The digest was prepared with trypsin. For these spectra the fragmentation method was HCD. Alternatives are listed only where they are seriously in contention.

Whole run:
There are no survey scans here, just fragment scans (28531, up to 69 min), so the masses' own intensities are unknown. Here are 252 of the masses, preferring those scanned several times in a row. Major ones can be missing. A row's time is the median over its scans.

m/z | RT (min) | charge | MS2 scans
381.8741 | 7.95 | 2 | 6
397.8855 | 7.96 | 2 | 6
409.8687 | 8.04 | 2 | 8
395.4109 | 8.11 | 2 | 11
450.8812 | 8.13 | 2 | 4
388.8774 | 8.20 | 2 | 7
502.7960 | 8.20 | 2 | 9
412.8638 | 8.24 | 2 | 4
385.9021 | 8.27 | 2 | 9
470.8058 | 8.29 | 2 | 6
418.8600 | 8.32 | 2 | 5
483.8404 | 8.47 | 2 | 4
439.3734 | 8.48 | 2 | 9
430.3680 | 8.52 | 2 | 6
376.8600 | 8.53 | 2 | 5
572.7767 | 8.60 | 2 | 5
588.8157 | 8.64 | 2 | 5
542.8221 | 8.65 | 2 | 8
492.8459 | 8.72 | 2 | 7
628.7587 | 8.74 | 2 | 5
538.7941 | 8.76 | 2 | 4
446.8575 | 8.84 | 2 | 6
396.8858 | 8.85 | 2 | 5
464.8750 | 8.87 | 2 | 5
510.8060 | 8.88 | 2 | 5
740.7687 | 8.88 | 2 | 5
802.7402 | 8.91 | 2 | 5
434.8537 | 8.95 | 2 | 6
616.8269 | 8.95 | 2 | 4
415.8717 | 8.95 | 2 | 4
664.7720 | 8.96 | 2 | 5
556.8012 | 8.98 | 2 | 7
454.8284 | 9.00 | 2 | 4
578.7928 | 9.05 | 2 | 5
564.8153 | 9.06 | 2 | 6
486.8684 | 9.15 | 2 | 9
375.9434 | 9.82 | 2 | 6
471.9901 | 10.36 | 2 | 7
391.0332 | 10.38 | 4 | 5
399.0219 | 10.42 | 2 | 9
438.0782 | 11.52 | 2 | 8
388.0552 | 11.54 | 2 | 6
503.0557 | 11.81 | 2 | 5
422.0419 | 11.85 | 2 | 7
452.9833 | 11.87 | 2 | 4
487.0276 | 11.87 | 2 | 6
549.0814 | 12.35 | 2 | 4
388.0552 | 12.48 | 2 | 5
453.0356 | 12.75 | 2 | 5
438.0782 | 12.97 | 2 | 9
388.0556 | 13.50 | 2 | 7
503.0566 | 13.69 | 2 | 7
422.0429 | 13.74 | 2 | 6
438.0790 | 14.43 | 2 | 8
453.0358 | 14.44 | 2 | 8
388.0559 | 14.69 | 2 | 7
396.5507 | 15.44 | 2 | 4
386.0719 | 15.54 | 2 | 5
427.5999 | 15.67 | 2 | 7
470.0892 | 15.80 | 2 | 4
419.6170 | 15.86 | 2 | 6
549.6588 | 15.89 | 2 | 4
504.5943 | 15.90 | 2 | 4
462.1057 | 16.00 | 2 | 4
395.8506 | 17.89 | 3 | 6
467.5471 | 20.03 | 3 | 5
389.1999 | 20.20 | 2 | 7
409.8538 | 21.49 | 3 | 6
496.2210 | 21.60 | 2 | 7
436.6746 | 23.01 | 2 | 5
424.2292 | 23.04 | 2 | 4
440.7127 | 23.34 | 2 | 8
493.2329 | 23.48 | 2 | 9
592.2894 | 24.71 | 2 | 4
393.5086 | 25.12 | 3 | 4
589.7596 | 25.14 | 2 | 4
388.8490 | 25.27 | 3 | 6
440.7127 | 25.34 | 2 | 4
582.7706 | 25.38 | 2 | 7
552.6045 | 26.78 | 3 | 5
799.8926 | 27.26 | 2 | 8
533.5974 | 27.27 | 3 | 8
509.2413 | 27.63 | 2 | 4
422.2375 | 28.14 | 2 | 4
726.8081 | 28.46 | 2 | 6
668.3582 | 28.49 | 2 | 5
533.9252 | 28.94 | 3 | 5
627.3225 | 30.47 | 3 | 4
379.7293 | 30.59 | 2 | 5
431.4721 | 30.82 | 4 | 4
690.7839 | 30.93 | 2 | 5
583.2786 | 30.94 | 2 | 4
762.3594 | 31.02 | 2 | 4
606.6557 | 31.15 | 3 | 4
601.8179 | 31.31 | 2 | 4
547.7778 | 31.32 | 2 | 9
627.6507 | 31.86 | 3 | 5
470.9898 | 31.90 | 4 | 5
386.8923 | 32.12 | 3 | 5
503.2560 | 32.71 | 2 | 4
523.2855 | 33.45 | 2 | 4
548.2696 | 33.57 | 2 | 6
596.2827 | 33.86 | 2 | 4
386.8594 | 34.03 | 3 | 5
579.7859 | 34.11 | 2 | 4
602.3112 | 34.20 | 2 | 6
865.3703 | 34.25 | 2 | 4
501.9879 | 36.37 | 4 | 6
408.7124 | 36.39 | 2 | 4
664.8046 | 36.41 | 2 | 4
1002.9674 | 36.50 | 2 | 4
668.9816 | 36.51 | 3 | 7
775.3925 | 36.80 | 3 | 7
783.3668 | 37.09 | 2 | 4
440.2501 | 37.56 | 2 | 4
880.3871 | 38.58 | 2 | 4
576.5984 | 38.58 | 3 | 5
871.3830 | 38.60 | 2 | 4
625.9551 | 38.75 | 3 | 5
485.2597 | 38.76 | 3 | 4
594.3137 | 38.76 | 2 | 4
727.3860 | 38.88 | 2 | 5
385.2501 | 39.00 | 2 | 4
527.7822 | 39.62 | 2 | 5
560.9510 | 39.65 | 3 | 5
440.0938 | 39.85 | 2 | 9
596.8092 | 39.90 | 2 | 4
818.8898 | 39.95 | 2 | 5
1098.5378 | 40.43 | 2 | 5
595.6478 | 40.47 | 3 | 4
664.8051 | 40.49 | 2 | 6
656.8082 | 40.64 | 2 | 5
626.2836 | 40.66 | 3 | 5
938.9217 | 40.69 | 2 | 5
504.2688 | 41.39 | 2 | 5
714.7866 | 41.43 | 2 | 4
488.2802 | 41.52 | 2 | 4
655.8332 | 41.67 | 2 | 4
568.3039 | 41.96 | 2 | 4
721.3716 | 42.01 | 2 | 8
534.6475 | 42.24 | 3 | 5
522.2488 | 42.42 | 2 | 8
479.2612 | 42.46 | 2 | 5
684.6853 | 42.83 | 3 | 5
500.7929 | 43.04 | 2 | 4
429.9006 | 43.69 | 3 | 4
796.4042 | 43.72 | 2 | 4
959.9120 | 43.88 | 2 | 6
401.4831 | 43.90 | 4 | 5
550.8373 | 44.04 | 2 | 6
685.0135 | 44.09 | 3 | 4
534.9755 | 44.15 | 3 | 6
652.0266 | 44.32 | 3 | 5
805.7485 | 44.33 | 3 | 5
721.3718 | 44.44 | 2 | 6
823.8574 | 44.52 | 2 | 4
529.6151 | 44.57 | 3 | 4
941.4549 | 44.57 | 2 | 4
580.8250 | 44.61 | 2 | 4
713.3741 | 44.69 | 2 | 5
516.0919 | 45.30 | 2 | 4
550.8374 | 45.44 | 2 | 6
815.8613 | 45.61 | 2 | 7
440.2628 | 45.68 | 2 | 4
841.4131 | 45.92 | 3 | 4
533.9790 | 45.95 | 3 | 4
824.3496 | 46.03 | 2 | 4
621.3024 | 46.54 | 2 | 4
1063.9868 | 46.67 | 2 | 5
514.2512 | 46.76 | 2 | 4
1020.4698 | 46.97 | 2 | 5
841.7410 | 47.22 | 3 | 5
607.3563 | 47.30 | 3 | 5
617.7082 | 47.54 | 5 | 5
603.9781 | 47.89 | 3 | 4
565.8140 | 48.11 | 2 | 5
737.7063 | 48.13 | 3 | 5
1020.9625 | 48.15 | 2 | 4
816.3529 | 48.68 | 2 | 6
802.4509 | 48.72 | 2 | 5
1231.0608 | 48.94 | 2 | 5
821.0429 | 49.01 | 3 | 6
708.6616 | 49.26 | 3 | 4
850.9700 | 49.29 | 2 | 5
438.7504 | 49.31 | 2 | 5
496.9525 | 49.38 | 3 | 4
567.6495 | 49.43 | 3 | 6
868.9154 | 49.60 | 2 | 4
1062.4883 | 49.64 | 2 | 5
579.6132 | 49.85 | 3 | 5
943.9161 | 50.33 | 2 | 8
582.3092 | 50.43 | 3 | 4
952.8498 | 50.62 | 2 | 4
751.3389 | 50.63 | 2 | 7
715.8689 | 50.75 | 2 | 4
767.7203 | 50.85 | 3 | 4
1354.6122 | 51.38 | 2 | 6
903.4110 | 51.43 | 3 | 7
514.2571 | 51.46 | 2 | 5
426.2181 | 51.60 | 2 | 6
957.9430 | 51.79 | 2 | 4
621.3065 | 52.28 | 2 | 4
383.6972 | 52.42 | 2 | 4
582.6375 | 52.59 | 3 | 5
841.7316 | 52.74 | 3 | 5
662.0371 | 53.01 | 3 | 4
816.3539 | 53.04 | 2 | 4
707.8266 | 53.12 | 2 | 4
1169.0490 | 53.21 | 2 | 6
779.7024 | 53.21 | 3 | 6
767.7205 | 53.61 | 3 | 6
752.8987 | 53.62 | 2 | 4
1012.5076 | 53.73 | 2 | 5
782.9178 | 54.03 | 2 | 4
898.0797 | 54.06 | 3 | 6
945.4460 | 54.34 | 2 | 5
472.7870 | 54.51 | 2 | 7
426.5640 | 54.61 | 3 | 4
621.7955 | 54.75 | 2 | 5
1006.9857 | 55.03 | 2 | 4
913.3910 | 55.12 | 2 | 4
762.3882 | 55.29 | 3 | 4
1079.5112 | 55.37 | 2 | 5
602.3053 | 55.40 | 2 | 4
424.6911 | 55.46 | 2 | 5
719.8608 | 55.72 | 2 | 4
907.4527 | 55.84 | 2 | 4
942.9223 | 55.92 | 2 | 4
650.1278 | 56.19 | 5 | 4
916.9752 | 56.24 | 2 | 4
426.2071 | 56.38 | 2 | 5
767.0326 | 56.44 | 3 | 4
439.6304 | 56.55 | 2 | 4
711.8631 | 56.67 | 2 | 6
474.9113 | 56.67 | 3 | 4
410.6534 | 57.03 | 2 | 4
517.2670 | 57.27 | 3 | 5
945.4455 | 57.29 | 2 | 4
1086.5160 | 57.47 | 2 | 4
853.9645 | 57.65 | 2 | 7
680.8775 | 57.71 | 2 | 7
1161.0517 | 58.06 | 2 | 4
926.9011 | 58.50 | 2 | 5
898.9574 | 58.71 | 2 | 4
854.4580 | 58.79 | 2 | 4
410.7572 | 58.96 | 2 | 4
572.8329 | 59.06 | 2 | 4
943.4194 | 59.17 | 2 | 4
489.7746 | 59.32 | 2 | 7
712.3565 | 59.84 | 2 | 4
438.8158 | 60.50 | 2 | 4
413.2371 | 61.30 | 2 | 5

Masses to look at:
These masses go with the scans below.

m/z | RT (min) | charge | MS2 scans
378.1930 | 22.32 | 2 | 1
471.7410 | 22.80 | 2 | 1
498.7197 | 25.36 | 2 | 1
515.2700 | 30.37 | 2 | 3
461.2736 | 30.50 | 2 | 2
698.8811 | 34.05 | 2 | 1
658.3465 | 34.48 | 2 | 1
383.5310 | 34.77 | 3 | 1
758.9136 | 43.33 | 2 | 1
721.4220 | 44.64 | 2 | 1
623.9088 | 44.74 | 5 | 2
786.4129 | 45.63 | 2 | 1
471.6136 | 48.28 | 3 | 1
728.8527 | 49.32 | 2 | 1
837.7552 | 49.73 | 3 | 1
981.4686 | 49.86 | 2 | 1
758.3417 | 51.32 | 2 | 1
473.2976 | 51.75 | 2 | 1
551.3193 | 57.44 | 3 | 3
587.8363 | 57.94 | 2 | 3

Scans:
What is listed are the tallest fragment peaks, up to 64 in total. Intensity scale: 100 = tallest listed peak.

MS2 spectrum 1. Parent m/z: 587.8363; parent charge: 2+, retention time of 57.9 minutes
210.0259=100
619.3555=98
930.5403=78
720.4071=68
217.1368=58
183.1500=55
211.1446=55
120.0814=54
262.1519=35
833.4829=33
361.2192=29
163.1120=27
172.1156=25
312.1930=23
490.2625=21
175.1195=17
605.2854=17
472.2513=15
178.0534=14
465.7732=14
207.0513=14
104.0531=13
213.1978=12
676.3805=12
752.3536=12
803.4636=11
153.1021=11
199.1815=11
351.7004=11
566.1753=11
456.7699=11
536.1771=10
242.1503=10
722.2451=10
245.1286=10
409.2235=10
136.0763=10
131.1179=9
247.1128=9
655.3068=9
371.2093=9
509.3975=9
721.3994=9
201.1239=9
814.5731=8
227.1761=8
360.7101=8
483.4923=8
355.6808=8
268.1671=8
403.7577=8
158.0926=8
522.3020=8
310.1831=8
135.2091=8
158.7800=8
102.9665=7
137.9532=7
Proposed peptide: MIPLTPLFSR
Confidence in the match: 99%
Annotated peaks: 104.0531 (immonium M), 120.0814 (immonium F), 158.0926 (y1-NH3), 175.1195 (y1), 183.1500 (int(IP-CO)), 211.1446 (int(IP)), 217.1368 (a2), 245.1286 (b2), 262.1519 (y2), 310.1831 (y5^2), 312.1930 (int(PLT)), 351.7004 (y6-H2O^2), 360.7101 (y6^2), 409.2235 (y3), 456.7699 (y8-H2O^2), 465.7732 (y8^2), 522.3020 (y4), 619.3555 (y5), 720.4071 (y6), 833.4829 (y7), 930.5403 (y8)

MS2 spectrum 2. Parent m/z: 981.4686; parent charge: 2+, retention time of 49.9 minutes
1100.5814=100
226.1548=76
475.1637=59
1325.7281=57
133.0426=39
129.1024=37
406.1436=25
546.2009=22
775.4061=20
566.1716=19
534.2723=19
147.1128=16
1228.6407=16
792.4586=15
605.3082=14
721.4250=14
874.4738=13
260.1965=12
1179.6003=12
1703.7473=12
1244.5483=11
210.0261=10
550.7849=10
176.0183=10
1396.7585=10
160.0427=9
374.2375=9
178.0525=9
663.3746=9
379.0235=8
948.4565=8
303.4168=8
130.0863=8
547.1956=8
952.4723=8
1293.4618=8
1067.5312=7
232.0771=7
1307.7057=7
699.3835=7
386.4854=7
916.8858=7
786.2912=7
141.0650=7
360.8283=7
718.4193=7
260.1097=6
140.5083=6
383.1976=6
Proposed peptide: C[Pyro-carbamidomethyl]YVC[Carbamidomethyl]APKPEVGLAC[Carbamidomethyl]NLK
Confidence in the match: 70%
Annotated peaks: 129.1024 (y1-H2O), 130.0863 (y1-NH3), 133.0426 (immonium C(cam)), 147.1128 (y1), 226.1548 (int(PK)), 232.0771 (int(C[Carbamidomethyl]A)), 260.1965 (y2), 374.2375 (y3), 406.1436 (b3), 534.2723 (y4), 550.7849 (y10^2), 566.1716 (b4), 605.3082 (y5), 663.3746 (y12^2), 775.4061 (y7), 874.4738 (y8), 1100.5814 (y10), 1244.5483 (b11), 1307.7057 (y12-H2O), 1325.7281 (y12), 1396.7585 (y13)

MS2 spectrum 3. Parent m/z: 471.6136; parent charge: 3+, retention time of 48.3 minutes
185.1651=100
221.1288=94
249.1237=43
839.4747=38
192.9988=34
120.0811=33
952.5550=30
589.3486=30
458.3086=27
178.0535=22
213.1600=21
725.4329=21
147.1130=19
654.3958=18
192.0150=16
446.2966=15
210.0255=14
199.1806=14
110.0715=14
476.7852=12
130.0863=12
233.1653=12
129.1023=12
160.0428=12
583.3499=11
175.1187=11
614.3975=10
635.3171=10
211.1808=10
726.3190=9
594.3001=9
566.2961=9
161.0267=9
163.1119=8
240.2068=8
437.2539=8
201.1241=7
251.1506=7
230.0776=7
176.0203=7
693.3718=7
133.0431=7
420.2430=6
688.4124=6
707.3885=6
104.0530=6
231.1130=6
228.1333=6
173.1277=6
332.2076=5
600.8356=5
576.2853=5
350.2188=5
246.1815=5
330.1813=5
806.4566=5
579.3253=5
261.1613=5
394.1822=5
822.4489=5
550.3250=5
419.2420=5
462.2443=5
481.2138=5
Proposed peptide: LVTFLNAAHSLVK
Confidence in the match: 99%
Annotated peaks: 110.0715 (immonium H), 120.0811 (immonium F), 129.1023 (y1-H2O), 130.0863 (y1-NH3), 147.1130 (y1), 173.1277 (int(VT-CO)), 185.1651 (a2), 201.1241 (int(VT)), 213.1600 (b2), 221.1288 (int(TF-CO)), 228.1333 (int(LN)), 231.1130 (int(TF-H2O)), 233.1653 (int(FL-CO)), 246.1815 (y2), 249.1237 (int(TF)), 261.1613 (int(FL)), 394.1822 (int(NAAH)), 420.2430 (y8^2), 437.2539 (int(HSLV)), 446.2966 (y4), 476.7852 (y9^2), 550.3250 (y10^2), 583.3499 (y5), 600.8356 (y11^2), 654.3958 (y6), 688.4124 (b6), 725.4329 (y7), 822.4489 (y8-NH3), 839.4747 (y8), 952.5550 (y9)

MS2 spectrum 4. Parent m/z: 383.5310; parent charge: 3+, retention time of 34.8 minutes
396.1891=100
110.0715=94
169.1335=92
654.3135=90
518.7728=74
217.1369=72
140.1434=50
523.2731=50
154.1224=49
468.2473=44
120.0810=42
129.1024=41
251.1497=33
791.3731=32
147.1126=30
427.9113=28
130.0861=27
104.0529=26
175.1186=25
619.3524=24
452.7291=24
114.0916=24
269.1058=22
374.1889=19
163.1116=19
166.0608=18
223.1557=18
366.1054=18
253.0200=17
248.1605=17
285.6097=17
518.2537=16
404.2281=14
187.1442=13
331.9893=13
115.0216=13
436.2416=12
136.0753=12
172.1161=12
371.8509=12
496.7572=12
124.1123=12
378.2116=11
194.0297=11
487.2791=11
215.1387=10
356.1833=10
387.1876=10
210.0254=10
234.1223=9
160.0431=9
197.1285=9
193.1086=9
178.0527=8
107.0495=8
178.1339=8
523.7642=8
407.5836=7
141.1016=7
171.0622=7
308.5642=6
Proposed peptide: LMLHMSTSTK
Confidence in the match: 99%
Annotated peaks: 104.0529 (immonium M), 110.0715 (immonium H), 129.1024 (y1-H2O), 130.0861 (y1-NH3), 147.1126 (y1), 217.1369 (a2), 248.1605 (y2), 387.1876 (y7-H2O^2), 396.1891 (y7^2), 436.2416 (y4), 452.7291 (y8^2), 518.2537 (y9^2), 523.2731 (y5), 654.3135 (y6), 791.3731 (y7)

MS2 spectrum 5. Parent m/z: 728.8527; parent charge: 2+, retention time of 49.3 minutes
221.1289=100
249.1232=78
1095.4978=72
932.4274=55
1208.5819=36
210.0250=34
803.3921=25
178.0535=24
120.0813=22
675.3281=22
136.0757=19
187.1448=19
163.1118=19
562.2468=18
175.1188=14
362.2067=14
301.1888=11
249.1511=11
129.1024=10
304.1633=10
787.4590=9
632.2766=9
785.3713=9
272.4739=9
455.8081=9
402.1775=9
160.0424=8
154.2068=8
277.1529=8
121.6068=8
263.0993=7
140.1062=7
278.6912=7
Proposed peptide: TFLYEQLEEER
Confidence in the match: 99%
Annotated peaks: 120.0813 (immonium F), 136.0757 (immonium Y), 175.1188 (y1), 221.1289 (a2), 249.1232 (b2), 277.1529 (int(LY)), 304.1633 (y2), 362.2067 (b3), 562.2468 (y4), 675.3281 (y5), 785.3713 (y6-H2O), 803.3921 (y6), 932.4274 (y7), 1095.4978 (y8), 1208.5819 (y9)

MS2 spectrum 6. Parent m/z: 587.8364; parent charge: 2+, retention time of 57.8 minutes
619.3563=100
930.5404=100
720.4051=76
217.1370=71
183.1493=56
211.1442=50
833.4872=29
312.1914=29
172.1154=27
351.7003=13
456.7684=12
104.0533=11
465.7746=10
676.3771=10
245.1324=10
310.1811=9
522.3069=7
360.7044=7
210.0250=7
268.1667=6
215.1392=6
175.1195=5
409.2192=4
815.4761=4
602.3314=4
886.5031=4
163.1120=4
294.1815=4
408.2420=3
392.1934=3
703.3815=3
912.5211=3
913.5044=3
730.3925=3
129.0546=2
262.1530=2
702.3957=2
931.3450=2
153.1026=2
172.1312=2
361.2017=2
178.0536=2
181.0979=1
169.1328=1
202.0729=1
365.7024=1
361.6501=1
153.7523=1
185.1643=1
Same precursor as scan 1 and at about the same time. Shared peaks include scan 1's y4, y5, y5^2, y6, y6^2, y7, y8 and y8^2.
Proposed peptide: MIPLTPLFSR
Confidence in the match: 99%
Annotated peaks: 104.0533 (immonium M), 175.1195 (y1), 183.1493 (int(IP-CO)), 211.1442 (int(IP)), 215.1392 (int(LT)), 217.1370 (a2), 245.1324 (b2), 262.1530 (y2), 294.1815 (int(PLT-H2O)), 310.1811 (y5^2), 312.1914 (int(PLT)), 351.7003 (y6-H2O^2), 360.7044 (y6^2), 392.1934 (y3-NH3), 408.2420 (y7-H2O^2), 409.2192 (y3), 456.7684 (y8-H2O^2), 465.7746 (y8^2), 522.3069 (y4), 602.3314 (y5-NH3), 619.3563 (y5), 702.3957 (y6-H2O), 703.3815 (y6-NH3), 720.4051 (y6), 815.4761 (y7-H2O), 833.4872 (y7), 912.5211 (y8-H2O), 930.5404 (y8)

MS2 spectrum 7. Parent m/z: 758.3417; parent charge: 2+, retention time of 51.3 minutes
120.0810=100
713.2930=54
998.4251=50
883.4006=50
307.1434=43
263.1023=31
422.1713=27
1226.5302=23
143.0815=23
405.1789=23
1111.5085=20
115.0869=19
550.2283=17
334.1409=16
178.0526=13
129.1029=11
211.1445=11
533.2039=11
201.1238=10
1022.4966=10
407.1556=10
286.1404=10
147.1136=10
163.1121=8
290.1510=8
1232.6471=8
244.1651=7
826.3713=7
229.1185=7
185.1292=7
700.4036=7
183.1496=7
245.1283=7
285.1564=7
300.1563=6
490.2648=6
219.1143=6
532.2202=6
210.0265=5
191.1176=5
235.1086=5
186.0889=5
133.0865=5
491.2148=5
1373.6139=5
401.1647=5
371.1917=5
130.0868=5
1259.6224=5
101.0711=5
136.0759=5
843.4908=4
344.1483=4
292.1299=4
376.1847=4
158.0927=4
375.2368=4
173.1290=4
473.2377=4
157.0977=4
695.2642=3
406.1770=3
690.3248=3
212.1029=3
Proposed peptide: AAFDLDGIYQDC[Carbamidomethyl]K
Confidence in the match: 99%
Annotated peaks: 101.0711 (immonium Q), 115.0869 (a2), 120.0810 (immonium F), 129.1029 (y1-H2O), 130.0868 (y1-NH3), 136.0759 (immonium Y), 143.0815 (b2), 147.1136 (y1), 191.1176 (int(AF-CO)), 201.1238 (int(DL-CO)), 219.1143 (int(AF)), 229.1185 (int(DL)), 235.1086 (int(FD-CO)), 263.1023 (int(FD)), 286.1404 (int(LDG)), 290.1510 (b3), 292.1299 (int(YQ)), 307.1434 (y2), 334.1409 (int(AFD)), 344.1483 (int(DLD)), 376.1847 (int(FDL)), 401.1647 (int(DLDG)), 405.1789 (b4), 407.1556 (int(YQD)), 422.1713 (y3), 491.2148 (int(FDLD)), 532.2202 (y4-H2O), 533.2039 (y4-NH3), 550.2283 (y4), 713.2930 (y5), 826.3713 (y6), 883.4006 (y7), 998.4251 (y8), 1111.5085 (y9), 1226.5302 (y10), 1373.6139 (y11)

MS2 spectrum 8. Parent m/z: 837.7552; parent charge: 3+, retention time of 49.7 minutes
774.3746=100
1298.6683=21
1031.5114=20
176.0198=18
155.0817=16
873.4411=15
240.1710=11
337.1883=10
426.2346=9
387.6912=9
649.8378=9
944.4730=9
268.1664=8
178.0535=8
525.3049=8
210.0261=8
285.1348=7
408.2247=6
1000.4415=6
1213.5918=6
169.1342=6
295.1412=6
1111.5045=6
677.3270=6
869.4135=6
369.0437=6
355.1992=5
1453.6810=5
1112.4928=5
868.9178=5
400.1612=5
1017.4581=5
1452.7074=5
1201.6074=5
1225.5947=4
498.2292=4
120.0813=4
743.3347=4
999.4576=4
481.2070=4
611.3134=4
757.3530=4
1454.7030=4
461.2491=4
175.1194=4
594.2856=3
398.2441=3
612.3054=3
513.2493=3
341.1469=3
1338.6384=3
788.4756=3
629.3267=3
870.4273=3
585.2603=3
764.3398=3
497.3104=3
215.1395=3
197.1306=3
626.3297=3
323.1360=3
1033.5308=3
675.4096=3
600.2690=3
Proposed peptide: ETQR[Deamidated]LMQEPVPGISAVPSETNAR
Confidence in the match: 99%
Annotated peaks: 155.0817 (int(PG)), 169.1342 (int(PV-CO)), 175.1194 (y1), 197.1306 (int(PV)), 268.1664 (int(PGI)), 341.1469 (b3-H2O), 355.1992 (int(PGIS)), 387.6912 (y7^2), 426.2346 (int(PGISA)), 461.2491 (y4), 498.2292 (b4-H2O), 525.3049 (int(PGISAV)), 611.3134 (b5-H2O), 612.3054 (b5-NH3), 629.3267 (b5), 649.8378 (y13^2), 677.3270 (y6), 743.3347 (b6-NH3), 757.3530 (y7-NH3), 774.3746 (y7), 873.4411 (y8), 944.4730 (y9), 999.4576 (b8-H2O), 1000.4415 (b8-NH3), 1017.4581 (b8), 1031.5114 (y10), 1201.6074 (y12), 1213.5918 (b10), 1298.6683 (y13)

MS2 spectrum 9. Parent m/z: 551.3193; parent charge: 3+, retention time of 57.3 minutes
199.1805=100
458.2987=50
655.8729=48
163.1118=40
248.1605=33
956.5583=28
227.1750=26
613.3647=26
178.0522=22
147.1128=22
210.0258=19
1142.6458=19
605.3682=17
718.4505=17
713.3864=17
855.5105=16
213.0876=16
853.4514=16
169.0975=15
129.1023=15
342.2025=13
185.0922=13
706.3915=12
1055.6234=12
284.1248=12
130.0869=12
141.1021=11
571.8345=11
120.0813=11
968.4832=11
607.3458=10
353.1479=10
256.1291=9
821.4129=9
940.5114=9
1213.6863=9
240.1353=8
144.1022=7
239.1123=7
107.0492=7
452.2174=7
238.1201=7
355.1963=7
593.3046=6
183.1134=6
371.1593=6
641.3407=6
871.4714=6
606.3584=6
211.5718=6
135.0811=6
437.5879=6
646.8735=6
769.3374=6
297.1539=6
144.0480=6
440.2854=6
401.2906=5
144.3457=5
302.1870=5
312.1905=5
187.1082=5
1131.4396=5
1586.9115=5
Proposed peptide: LLDPASVTHLFPLTK
Confidence in the match: 99%
Annotated peaks: 120.0813 (immonium F), 129.1023 (y1-H2O), 130.0869 (y1-NH3), 141.1021 (int(PA-CO)), 147.1128 (y1), 169.0975 (int(PA)), 185.0922 (int(DP-CO)), 187.1082 (int(SV)), 199.1805 (a2), 213.0876 (int(DP)), 227.1750 (b2), 238.1201 (int(PAS-H2O)), 239.1123 (int(TH)), 248.1605 (y2), 256.1291 (int(PAS)), 284.1248 (int(DPA)), 312.1905 (int(PLT)), 342.2025 (b3), 355.1963 (int(PASV)), 371.1593 (int(DPAS)), 437.5879 (y12^3), 440.2854 (y4-H2O), 458.2987 (y4), 571.8345 (y10^2), 593.3046 (int(PASVTH)), 605.3682 (y5), 607.3458 (y11^2), 646.8735 (y12-H2O^2), 655.8729 (y12^2), 713.3864 (y13^2), 718.4505 (y6), 855.5105 (y7), 956.5583 (y8), 1055.6234 (y9), 1142.6458 (y10), 1213.6863 (y11)

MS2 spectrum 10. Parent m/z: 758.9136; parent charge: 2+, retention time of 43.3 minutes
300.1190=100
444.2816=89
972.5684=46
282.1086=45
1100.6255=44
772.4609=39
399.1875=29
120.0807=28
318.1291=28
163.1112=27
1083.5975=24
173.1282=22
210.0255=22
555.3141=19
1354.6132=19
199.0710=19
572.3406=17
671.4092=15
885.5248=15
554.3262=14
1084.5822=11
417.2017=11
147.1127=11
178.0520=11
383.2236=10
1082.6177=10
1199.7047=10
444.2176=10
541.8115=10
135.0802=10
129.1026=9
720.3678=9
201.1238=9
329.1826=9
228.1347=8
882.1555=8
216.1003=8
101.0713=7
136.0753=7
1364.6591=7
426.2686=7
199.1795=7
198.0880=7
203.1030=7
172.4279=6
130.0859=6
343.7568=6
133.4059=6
Proposed peptide: DTTVQSLTVQPTVK
Confidence in the match: 99%
Annotated peaks: 101.0713 (immonium Q), 129.1026 (y1-H2O), 130.0859 (y1-NH3), 147.1127 (y1), 173.1282 (int(TV-CO)), 199.0710 (b2-H2O), 201.1238 (int(TV)), 203.1030 (int(TT)), 228.1347 (int(VQ)), 300.1190 (b3-H2O), 318.1291 (b3), 329.1826 (int(TVQ)), 399.1875 (b4-H2O), 417.2017 (b4), 426.2686 (y4-H2O), 444.2816 (y4), 541.8115 (y10-H2O^2), 554.3262 (y5-H2O), 555.3141 (y5-NH3), 572.3406 (y5), 671.4092 (y6), 772.4609 (y7), 885.5248 (y8), 972.5684 (y9), 1082.6177 (y10-H2O), 1083.5975 (y10-NH3), 1100.6255 (y10), 1199.7047 (y11)

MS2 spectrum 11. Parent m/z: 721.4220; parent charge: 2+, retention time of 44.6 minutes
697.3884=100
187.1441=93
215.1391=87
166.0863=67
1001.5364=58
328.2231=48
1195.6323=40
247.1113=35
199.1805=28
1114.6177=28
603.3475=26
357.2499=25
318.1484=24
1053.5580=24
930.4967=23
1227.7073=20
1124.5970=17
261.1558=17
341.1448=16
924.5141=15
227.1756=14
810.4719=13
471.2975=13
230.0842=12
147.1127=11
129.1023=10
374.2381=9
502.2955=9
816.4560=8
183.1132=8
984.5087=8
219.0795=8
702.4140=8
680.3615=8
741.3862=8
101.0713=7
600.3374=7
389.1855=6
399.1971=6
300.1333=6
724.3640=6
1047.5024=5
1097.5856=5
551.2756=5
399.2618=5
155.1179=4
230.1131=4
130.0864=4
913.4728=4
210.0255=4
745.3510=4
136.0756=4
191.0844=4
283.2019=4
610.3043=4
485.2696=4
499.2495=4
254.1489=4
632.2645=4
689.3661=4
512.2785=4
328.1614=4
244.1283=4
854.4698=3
Proposed peptide: TILIANNVTQINK
Confidence in the match: 99%
Annotated peaks: 101.0713 (immonium Q), 129.1023 (y1-H2O), 130.0864 (y1-NH3), 147.1127 (y1), 187.1441 (a2), 199.1805 (int(IL-CO)), 215.1391 (b2), 227.1756 (int(IL)), 230.1131 (int(TQ)), 244.1283 (y2-NH3), 261.1558 (y2), 328.1614 (int(NNV)), 328.2231 (b3), 374.2381 (y3), 399.1971 (int(ANNV)), 485.2696 (y4-NH3), 502.2955 (y4), 603.3475 (y5), 702.4140 (y6), 816.4560 (y7), 913.4728 (y8-NH3), 930.4967 (y8), 984.5087 (y9-NH3), 1001.5364 (y9), 1097.5856 (y10-NH3), 1114.6177 (y10), 1227.7073 (y11)
Likely co-fragmented peptide: VM[Oxidation]AAENIPENPLK/2 at m/z 721.37, with 247.1113 (b2), 318.1484 (b3), 357.2499 (y3), 389.1855 (b4), 600.3374 (y5), 697.3884 (y6), 745.3510 (b7), 810.4719 (y7), 924.5141 (y8), 1053.5580 (y9), 1124.5970 (y10), 1195.6323 (y11)

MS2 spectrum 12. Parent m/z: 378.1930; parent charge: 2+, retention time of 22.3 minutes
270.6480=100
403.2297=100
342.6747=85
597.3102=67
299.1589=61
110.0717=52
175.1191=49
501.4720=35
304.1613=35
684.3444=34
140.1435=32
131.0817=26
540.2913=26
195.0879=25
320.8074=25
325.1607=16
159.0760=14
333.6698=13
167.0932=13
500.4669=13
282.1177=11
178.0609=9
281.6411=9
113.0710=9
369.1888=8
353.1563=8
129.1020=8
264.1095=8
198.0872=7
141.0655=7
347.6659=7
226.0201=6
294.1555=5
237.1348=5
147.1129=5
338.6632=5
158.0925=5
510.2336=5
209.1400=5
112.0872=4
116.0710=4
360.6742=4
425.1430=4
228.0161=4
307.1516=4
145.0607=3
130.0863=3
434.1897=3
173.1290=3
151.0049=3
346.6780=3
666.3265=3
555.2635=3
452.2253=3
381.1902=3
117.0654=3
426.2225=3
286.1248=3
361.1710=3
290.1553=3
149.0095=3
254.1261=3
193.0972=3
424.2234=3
Proposed peptide: ASGHVER
Confidence in the match: 99%
Annotated peaks: 110.0717 (immonium H), 112.0872 (immonium R-NH3), 117.0654 (int(SG-CO)), 131.0817 (a2), 141.0655 (b2-H2O), 145.0607 (int(SG)), 158.0925 (y1-NH3), 159.0760 (b2), 167.0932 (int(GH-CO)), 175.1191 (y1), 195.0879 (int(GH)), 198.0872 (b3-H2O), 209.1400 (int(HV-CO)), 237.1348 (int(HV)), 264.1095 (int(SGH-H2O)), 270.6480 (y4^2), 282.1177 (int(SGH)), 290.1553 (y5-H2O^2), 294.1555 (int(GHV)), 299.1589 (y5^2), 304.1613 (y2), 325.1607 (a4), 333.6698 (y6-H2O^2), 342.6747 (y6^2), 353.1563 (b4), 369.1888 (parent-H2O^2), 381.1902 (int(SGHV)), 403.2297 (y3), 452.2253 (b5), 540.2913 (y4), 597.3102 (y5), 666.3265 (y6-H2O), 684.3444 (y6)

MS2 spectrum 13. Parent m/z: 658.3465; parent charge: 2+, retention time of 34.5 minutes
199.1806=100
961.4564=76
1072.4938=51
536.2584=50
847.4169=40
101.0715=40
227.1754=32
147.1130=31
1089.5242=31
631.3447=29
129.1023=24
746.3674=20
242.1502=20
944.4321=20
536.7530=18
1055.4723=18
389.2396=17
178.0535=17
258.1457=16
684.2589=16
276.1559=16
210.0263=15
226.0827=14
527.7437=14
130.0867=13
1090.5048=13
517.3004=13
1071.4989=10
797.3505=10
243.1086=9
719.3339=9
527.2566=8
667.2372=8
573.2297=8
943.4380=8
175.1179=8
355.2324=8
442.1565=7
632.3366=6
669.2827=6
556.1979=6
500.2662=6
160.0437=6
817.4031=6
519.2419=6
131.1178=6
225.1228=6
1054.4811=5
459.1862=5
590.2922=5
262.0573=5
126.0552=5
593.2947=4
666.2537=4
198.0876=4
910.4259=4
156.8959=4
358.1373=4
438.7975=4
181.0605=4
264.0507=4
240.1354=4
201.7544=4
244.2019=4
Proposed peptide: LLQNTDNQLEK
Confidence in the match: 99%
Annotated peaks: 101.0715 (immonium Q), 129.1023 (y1-H2O), 130.0867 (y1-NH3), 147.1130 (y1), 199.1806 (a2), 227.1754 (b2), 242.1502 (int(LQ)), 243.1086 (int(QN)), 258.1457 (y2-H2O), 276.1559 (y2), 355.2324 (b3), 358.1373 (int(DNQ)), 389.2396 (y3), 459.1862 (int(QNTD)), 500.2662 (y4-NH3), 517.3004 (y4), 536.2584 (y9-H2O^2), 536.7530 (y9-NH3^2), 593.2947 (y10-NH3^2), 631.3447 (y5), 746.3674 (y6), 847.4169 (y7), 910.4259 (b8-NH3), 943.4380 (y8-H2O), 944.4321 (y8-NH3), 961.4564 (y8), 1071.4989 (y9-H2O), 1072.4938 (y9-NH3), 1089.5242 (y9)

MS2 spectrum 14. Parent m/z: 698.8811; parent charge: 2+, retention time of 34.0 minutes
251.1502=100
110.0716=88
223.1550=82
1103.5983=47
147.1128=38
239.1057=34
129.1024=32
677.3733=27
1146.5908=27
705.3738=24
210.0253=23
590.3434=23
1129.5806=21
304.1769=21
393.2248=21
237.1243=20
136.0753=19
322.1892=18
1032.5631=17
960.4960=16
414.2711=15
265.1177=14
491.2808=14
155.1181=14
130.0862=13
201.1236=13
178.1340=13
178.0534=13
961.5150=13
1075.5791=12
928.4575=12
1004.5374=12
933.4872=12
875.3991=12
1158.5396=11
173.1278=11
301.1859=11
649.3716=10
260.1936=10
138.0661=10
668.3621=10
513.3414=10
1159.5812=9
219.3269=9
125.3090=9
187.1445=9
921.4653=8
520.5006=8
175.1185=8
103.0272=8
Proposed peptide: HLAAAAR[Deamidated]DVGSSIK
Confidence in the match: 90%
Annotated peaks: 110.0716 (immonium H), 129.1024 (y1-H2O), 130.0862 (y1-NH3), 147.1128 (y1), 173.1278 (int(SI-CO)), 201.1236 (int(SI)), 223.1550 (a2), 251.1502 (b2), 260.1936 (y2), 304.1769 (b3-H2O), 322.1892 (b3), 393.2248 (b4), 491.2808 (y5), 590.3434 (y6), 705.3738 (y7), 933.4872 (y9), 1004.5374 (y10), 1075.5791 (y11), 1129.5806 (y12-NH3), 1146.5908 (y12)

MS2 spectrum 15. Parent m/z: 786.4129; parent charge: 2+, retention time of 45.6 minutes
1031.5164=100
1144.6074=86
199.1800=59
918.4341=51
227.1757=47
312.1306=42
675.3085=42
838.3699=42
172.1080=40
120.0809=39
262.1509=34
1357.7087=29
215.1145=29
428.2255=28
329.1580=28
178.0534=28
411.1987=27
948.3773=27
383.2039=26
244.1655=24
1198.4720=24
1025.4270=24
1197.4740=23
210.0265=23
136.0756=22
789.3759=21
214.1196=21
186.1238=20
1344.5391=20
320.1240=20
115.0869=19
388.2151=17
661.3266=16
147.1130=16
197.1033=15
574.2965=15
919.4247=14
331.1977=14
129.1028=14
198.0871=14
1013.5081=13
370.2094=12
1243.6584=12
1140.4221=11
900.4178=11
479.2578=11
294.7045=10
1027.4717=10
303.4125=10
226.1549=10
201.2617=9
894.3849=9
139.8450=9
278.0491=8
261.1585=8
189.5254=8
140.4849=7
Proposed peptide: GR[Deamidated]NVILEQSWGSPK
Confidence in the match: 90%
Annotated peaks: 129.1028 (y1-H2O), 147.1130 (y1), 186.1238 (int(NV-CO)), 197.1033 (b2-H2O), 198.0871 (b2-NH3), 199.1800 (int(IL-CO)), 214.1196 (int(NV)), 215.1145 (b2), 226.1549 (y2-H2O), 227.1757 (int(IL)), 244.1655 (y2), 312.1306 (b3-NH3), 329.1580 (b3), 331.1977 (y3), 370.2094 (y4-H2O), 388.2151 (y4), 411.1987 (b4-NH3), 428.2255 (b4), 574.2965 (y5), 661.3266 (y6), 789.3759 (y7), 900.4178 (y8-H2O), 918.4341 (y8), 1013.5081 (y9-H2O), 1031.5164 (y9), 1144.6074 (y10), 1243.6584 (y11), 1357.7087 (y12)

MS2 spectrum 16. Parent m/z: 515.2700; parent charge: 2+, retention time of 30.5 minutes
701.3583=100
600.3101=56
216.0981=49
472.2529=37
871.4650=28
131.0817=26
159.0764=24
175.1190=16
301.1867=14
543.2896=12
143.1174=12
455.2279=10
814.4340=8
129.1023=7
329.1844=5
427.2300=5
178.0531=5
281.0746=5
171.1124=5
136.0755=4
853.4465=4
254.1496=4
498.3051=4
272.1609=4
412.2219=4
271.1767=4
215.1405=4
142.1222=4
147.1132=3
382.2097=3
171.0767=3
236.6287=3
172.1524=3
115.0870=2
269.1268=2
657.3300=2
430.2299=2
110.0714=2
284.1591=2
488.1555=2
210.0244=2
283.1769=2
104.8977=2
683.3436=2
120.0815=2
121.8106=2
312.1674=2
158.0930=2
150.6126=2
Proposed peptide: SAGLTGAPAER
Confidence in the match: 99%
Annotated peaks: 131.0817 (a2), 143.1174 (int(GL-CO)), 158.0930 (y1-NH3), 159.0764 (b2), 171.1124 (int(GL)), 175.1190 (y1), 215.1405 (int(LT)), 216.0981 (b3), 254.1496 (int(GLT-H2O)), 272.1609 (int(GLT)), 301.1867 (a4), 329.1844 (b4), 412.2219 (b5-H2O), 427.2300 (y9-H2O^2), 430.2299 (b5), 455.2279 (y4-NH3), 472.2529 (y4), 543.2896 (y5), 600.3101 (y6), 683.3436 (y7-H2O), 701.3583 (y7), 853.4465 (y9-H2O), 871.4650 (y9)

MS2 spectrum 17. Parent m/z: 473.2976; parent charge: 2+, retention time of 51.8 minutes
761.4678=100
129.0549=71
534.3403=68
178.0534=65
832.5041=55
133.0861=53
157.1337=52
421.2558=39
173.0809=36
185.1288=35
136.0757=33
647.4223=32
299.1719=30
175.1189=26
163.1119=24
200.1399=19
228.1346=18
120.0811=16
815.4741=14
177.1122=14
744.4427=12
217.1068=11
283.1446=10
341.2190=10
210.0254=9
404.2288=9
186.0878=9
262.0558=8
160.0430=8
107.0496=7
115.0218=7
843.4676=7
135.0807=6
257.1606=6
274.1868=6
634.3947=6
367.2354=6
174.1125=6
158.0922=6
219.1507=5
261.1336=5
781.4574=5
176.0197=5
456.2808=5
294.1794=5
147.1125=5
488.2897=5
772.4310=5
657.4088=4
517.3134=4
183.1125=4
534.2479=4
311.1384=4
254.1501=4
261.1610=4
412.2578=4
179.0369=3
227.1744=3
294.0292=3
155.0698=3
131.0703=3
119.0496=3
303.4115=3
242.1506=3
Proposed peptide: LANLLFVR
Confidence in the match: 99%
Annotated peaks: 120.0811 (immonium F), 157.1337 (a2), 158.0922 (y1-NH3), 175.1189 (y1), 185.1288 (b2), 186.0878 (int(AN)), 200.1399 (int(NL-CO)), 227.1744 (int(LL)), 228.1346 (int(NL)), 257.1606 (y2-NH3), 261.1610 (int(LF)), 274.1868 (y2), 299.1719 (b3), 341.2190 (int(NLL)), 404.2288 (y3-NH3), 412.2578 (b4), 421.2558 (y3), 488.2897 (int(NLLF)), 517.3134 (y4-NH3), 534.3403 (y4), 647.4223 (y5), 744.4427 (y6-NH3), 761.4678 (y6), 815.4741 (y7-NH3), 832.5041 (y7)

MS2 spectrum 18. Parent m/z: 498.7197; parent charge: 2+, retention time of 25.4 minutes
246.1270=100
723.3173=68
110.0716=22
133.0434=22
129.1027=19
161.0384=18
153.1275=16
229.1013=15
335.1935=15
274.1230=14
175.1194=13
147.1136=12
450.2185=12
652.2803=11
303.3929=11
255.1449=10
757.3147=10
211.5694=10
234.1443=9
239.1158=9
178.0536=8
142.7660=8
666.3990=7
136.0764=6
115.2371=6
Proposed peptide: C[Carbamidomethyl]IASDDTSK
Confidence in the match: 99%
Annotated peaks: 129.1027 (y1-H2O), 133.0434 (a1), 147.1136 (y1), 234.1443 (y2), 246.1270 (a2), 274.1230 (b2), 335.1935 (y3), 450.2185 (y4), 652.2803 (y6), 723.3173 (y7)

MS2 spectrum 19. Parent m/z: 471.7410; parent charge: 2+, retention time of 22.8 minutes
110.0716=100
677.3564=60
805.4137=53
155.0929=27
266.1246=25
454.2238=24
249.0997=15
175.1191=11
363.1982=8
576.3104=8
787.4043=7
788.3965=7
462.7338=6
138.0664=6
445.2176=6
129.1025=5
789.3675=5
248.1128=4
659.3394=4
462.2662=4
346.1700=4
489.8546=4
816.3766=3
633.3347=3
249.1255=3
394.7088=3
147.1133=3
Proposed peptide: HQTNVTSR
Confidence in the match: 99%
Annotated peaks: 110.0716 (immonium H), 175.1191 (y1), 248.1128 (b2-H2O), 249.0997 (b2-NH3), 266.1246 (b2), 346.1700 (y3-NH3), 363.1982 (y3), 462.2662 (y4), 462.7338 (parent-H2O^2), 576.3104 (y5), 677.3564 (y6), 787.4043 (y7-H2O), 805.4137 (y7)

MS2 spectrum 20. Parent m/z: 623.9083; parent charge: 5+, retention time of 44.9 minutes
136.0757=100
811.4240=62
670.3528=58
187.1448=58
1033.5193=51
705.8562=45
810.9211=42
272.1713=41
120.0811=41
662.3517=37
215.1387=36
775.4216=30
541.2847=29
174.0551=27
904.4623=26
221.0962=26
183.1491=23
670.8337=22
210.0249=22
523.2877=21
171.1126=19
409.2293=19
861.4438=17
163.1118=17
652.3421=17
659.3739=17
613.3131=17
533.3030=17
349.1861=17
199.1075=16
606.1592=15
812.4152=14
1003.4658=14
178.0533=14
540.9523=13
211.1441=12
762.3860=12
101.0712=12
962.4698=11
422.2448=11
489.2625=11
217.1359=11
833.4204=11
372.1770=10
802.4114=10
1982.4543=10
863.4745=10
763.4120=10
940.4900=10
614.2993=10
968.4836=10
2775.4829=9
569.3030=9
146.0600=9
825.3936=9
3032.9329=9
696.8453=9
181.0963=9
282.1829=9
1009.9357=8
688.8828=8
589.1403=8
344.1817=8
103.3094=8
Proposed peptide: none found

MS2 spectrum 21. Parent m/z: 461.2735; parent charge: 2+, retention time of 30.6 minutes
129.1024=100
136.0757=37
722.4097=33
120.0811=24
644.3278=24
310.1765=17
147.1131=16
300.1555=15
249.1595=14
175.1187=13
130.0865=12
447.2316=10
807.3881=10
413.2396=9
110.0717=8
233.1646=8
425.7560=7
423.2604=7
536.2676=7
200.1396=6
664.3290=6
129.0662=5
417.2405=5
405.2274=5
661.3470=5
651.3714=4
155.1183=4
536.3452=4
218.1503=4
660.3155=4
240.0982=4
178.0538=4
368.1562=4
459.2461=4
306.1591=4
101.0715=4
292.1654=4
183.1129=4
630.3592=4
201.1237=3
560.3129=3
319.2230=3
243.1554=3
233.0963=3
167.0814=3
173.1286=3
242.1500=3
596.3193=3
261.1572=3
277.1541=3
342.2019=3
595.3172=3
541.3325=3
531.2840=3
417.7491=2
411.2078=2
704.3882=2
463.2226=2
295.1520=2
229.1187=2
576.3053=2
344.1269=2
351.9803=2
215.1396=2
Proposed peptide: AKADILYK
Confidence in the match: 99%
Annotated peaks: 129.1024 (y1-H2O), 130.0865 (y1-NH3), 136.0757 (immonium Y), 147.1131 (y1), 183.1129 (b2-NH3), 200.1396 (b2), 292.1654 (y2-H2O), 300.1555 (int(ADI)), 310.1765 (y2), 342.2019 (int(DIL)), 413.2396 (int(ADIL)), 417.2405 (y7-NH3^2), 423.2604 (y3), 425.7560 (y7^2), 536.3452 (y4), 651.3714 (y5), 722.4097 (y6)

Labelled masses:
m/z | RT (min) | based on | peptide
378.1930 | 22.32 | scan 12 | ASGHVER
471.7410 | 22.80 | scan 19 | HQTNVTSR
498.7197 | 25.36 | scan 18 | C[Carbamidomethyl]IASDDTSK
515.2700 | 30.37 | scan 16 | SAGLTGAPAER
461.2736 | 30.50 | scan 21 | AKADILYK
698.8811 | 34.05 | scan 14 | HLAAAAR[Deamidated]DVGSSIK
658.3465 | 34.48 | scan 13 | LLQNTDNQLEK
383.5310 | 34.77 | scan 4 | LMLHMSTSTK
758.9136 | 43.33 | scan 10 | DTTVQSLTVQPTVK
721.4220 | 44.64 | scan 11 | TILIANNVTQINK
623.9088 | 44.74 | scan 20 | unassigned
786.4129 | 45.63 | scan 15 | GR[Deamidated]NVILEQSWGSPK
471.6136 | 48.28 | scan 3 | LVTFLNAAHSLVK
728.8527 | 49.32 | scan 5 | TFLYEQLEEER
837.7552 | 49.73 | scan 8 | ETQR[Deamidated]LMQEPVPGISAVPSETNAR
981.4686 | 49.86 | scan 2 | C[Pyro-carbamidomethyl]YVC[Carbamidomethyl]APKPEVGLAC[Carbamidomethyl]NLK (uncertain)
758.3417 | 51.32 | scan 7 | AAFDLDGIYQDC[Carbamidomethyl]K
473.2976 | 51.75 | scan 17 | LANLLFVR
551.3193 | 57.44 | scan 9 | LLDPASVTHLFPLTK
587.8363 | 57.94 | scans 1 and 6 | MIPLTPLFSR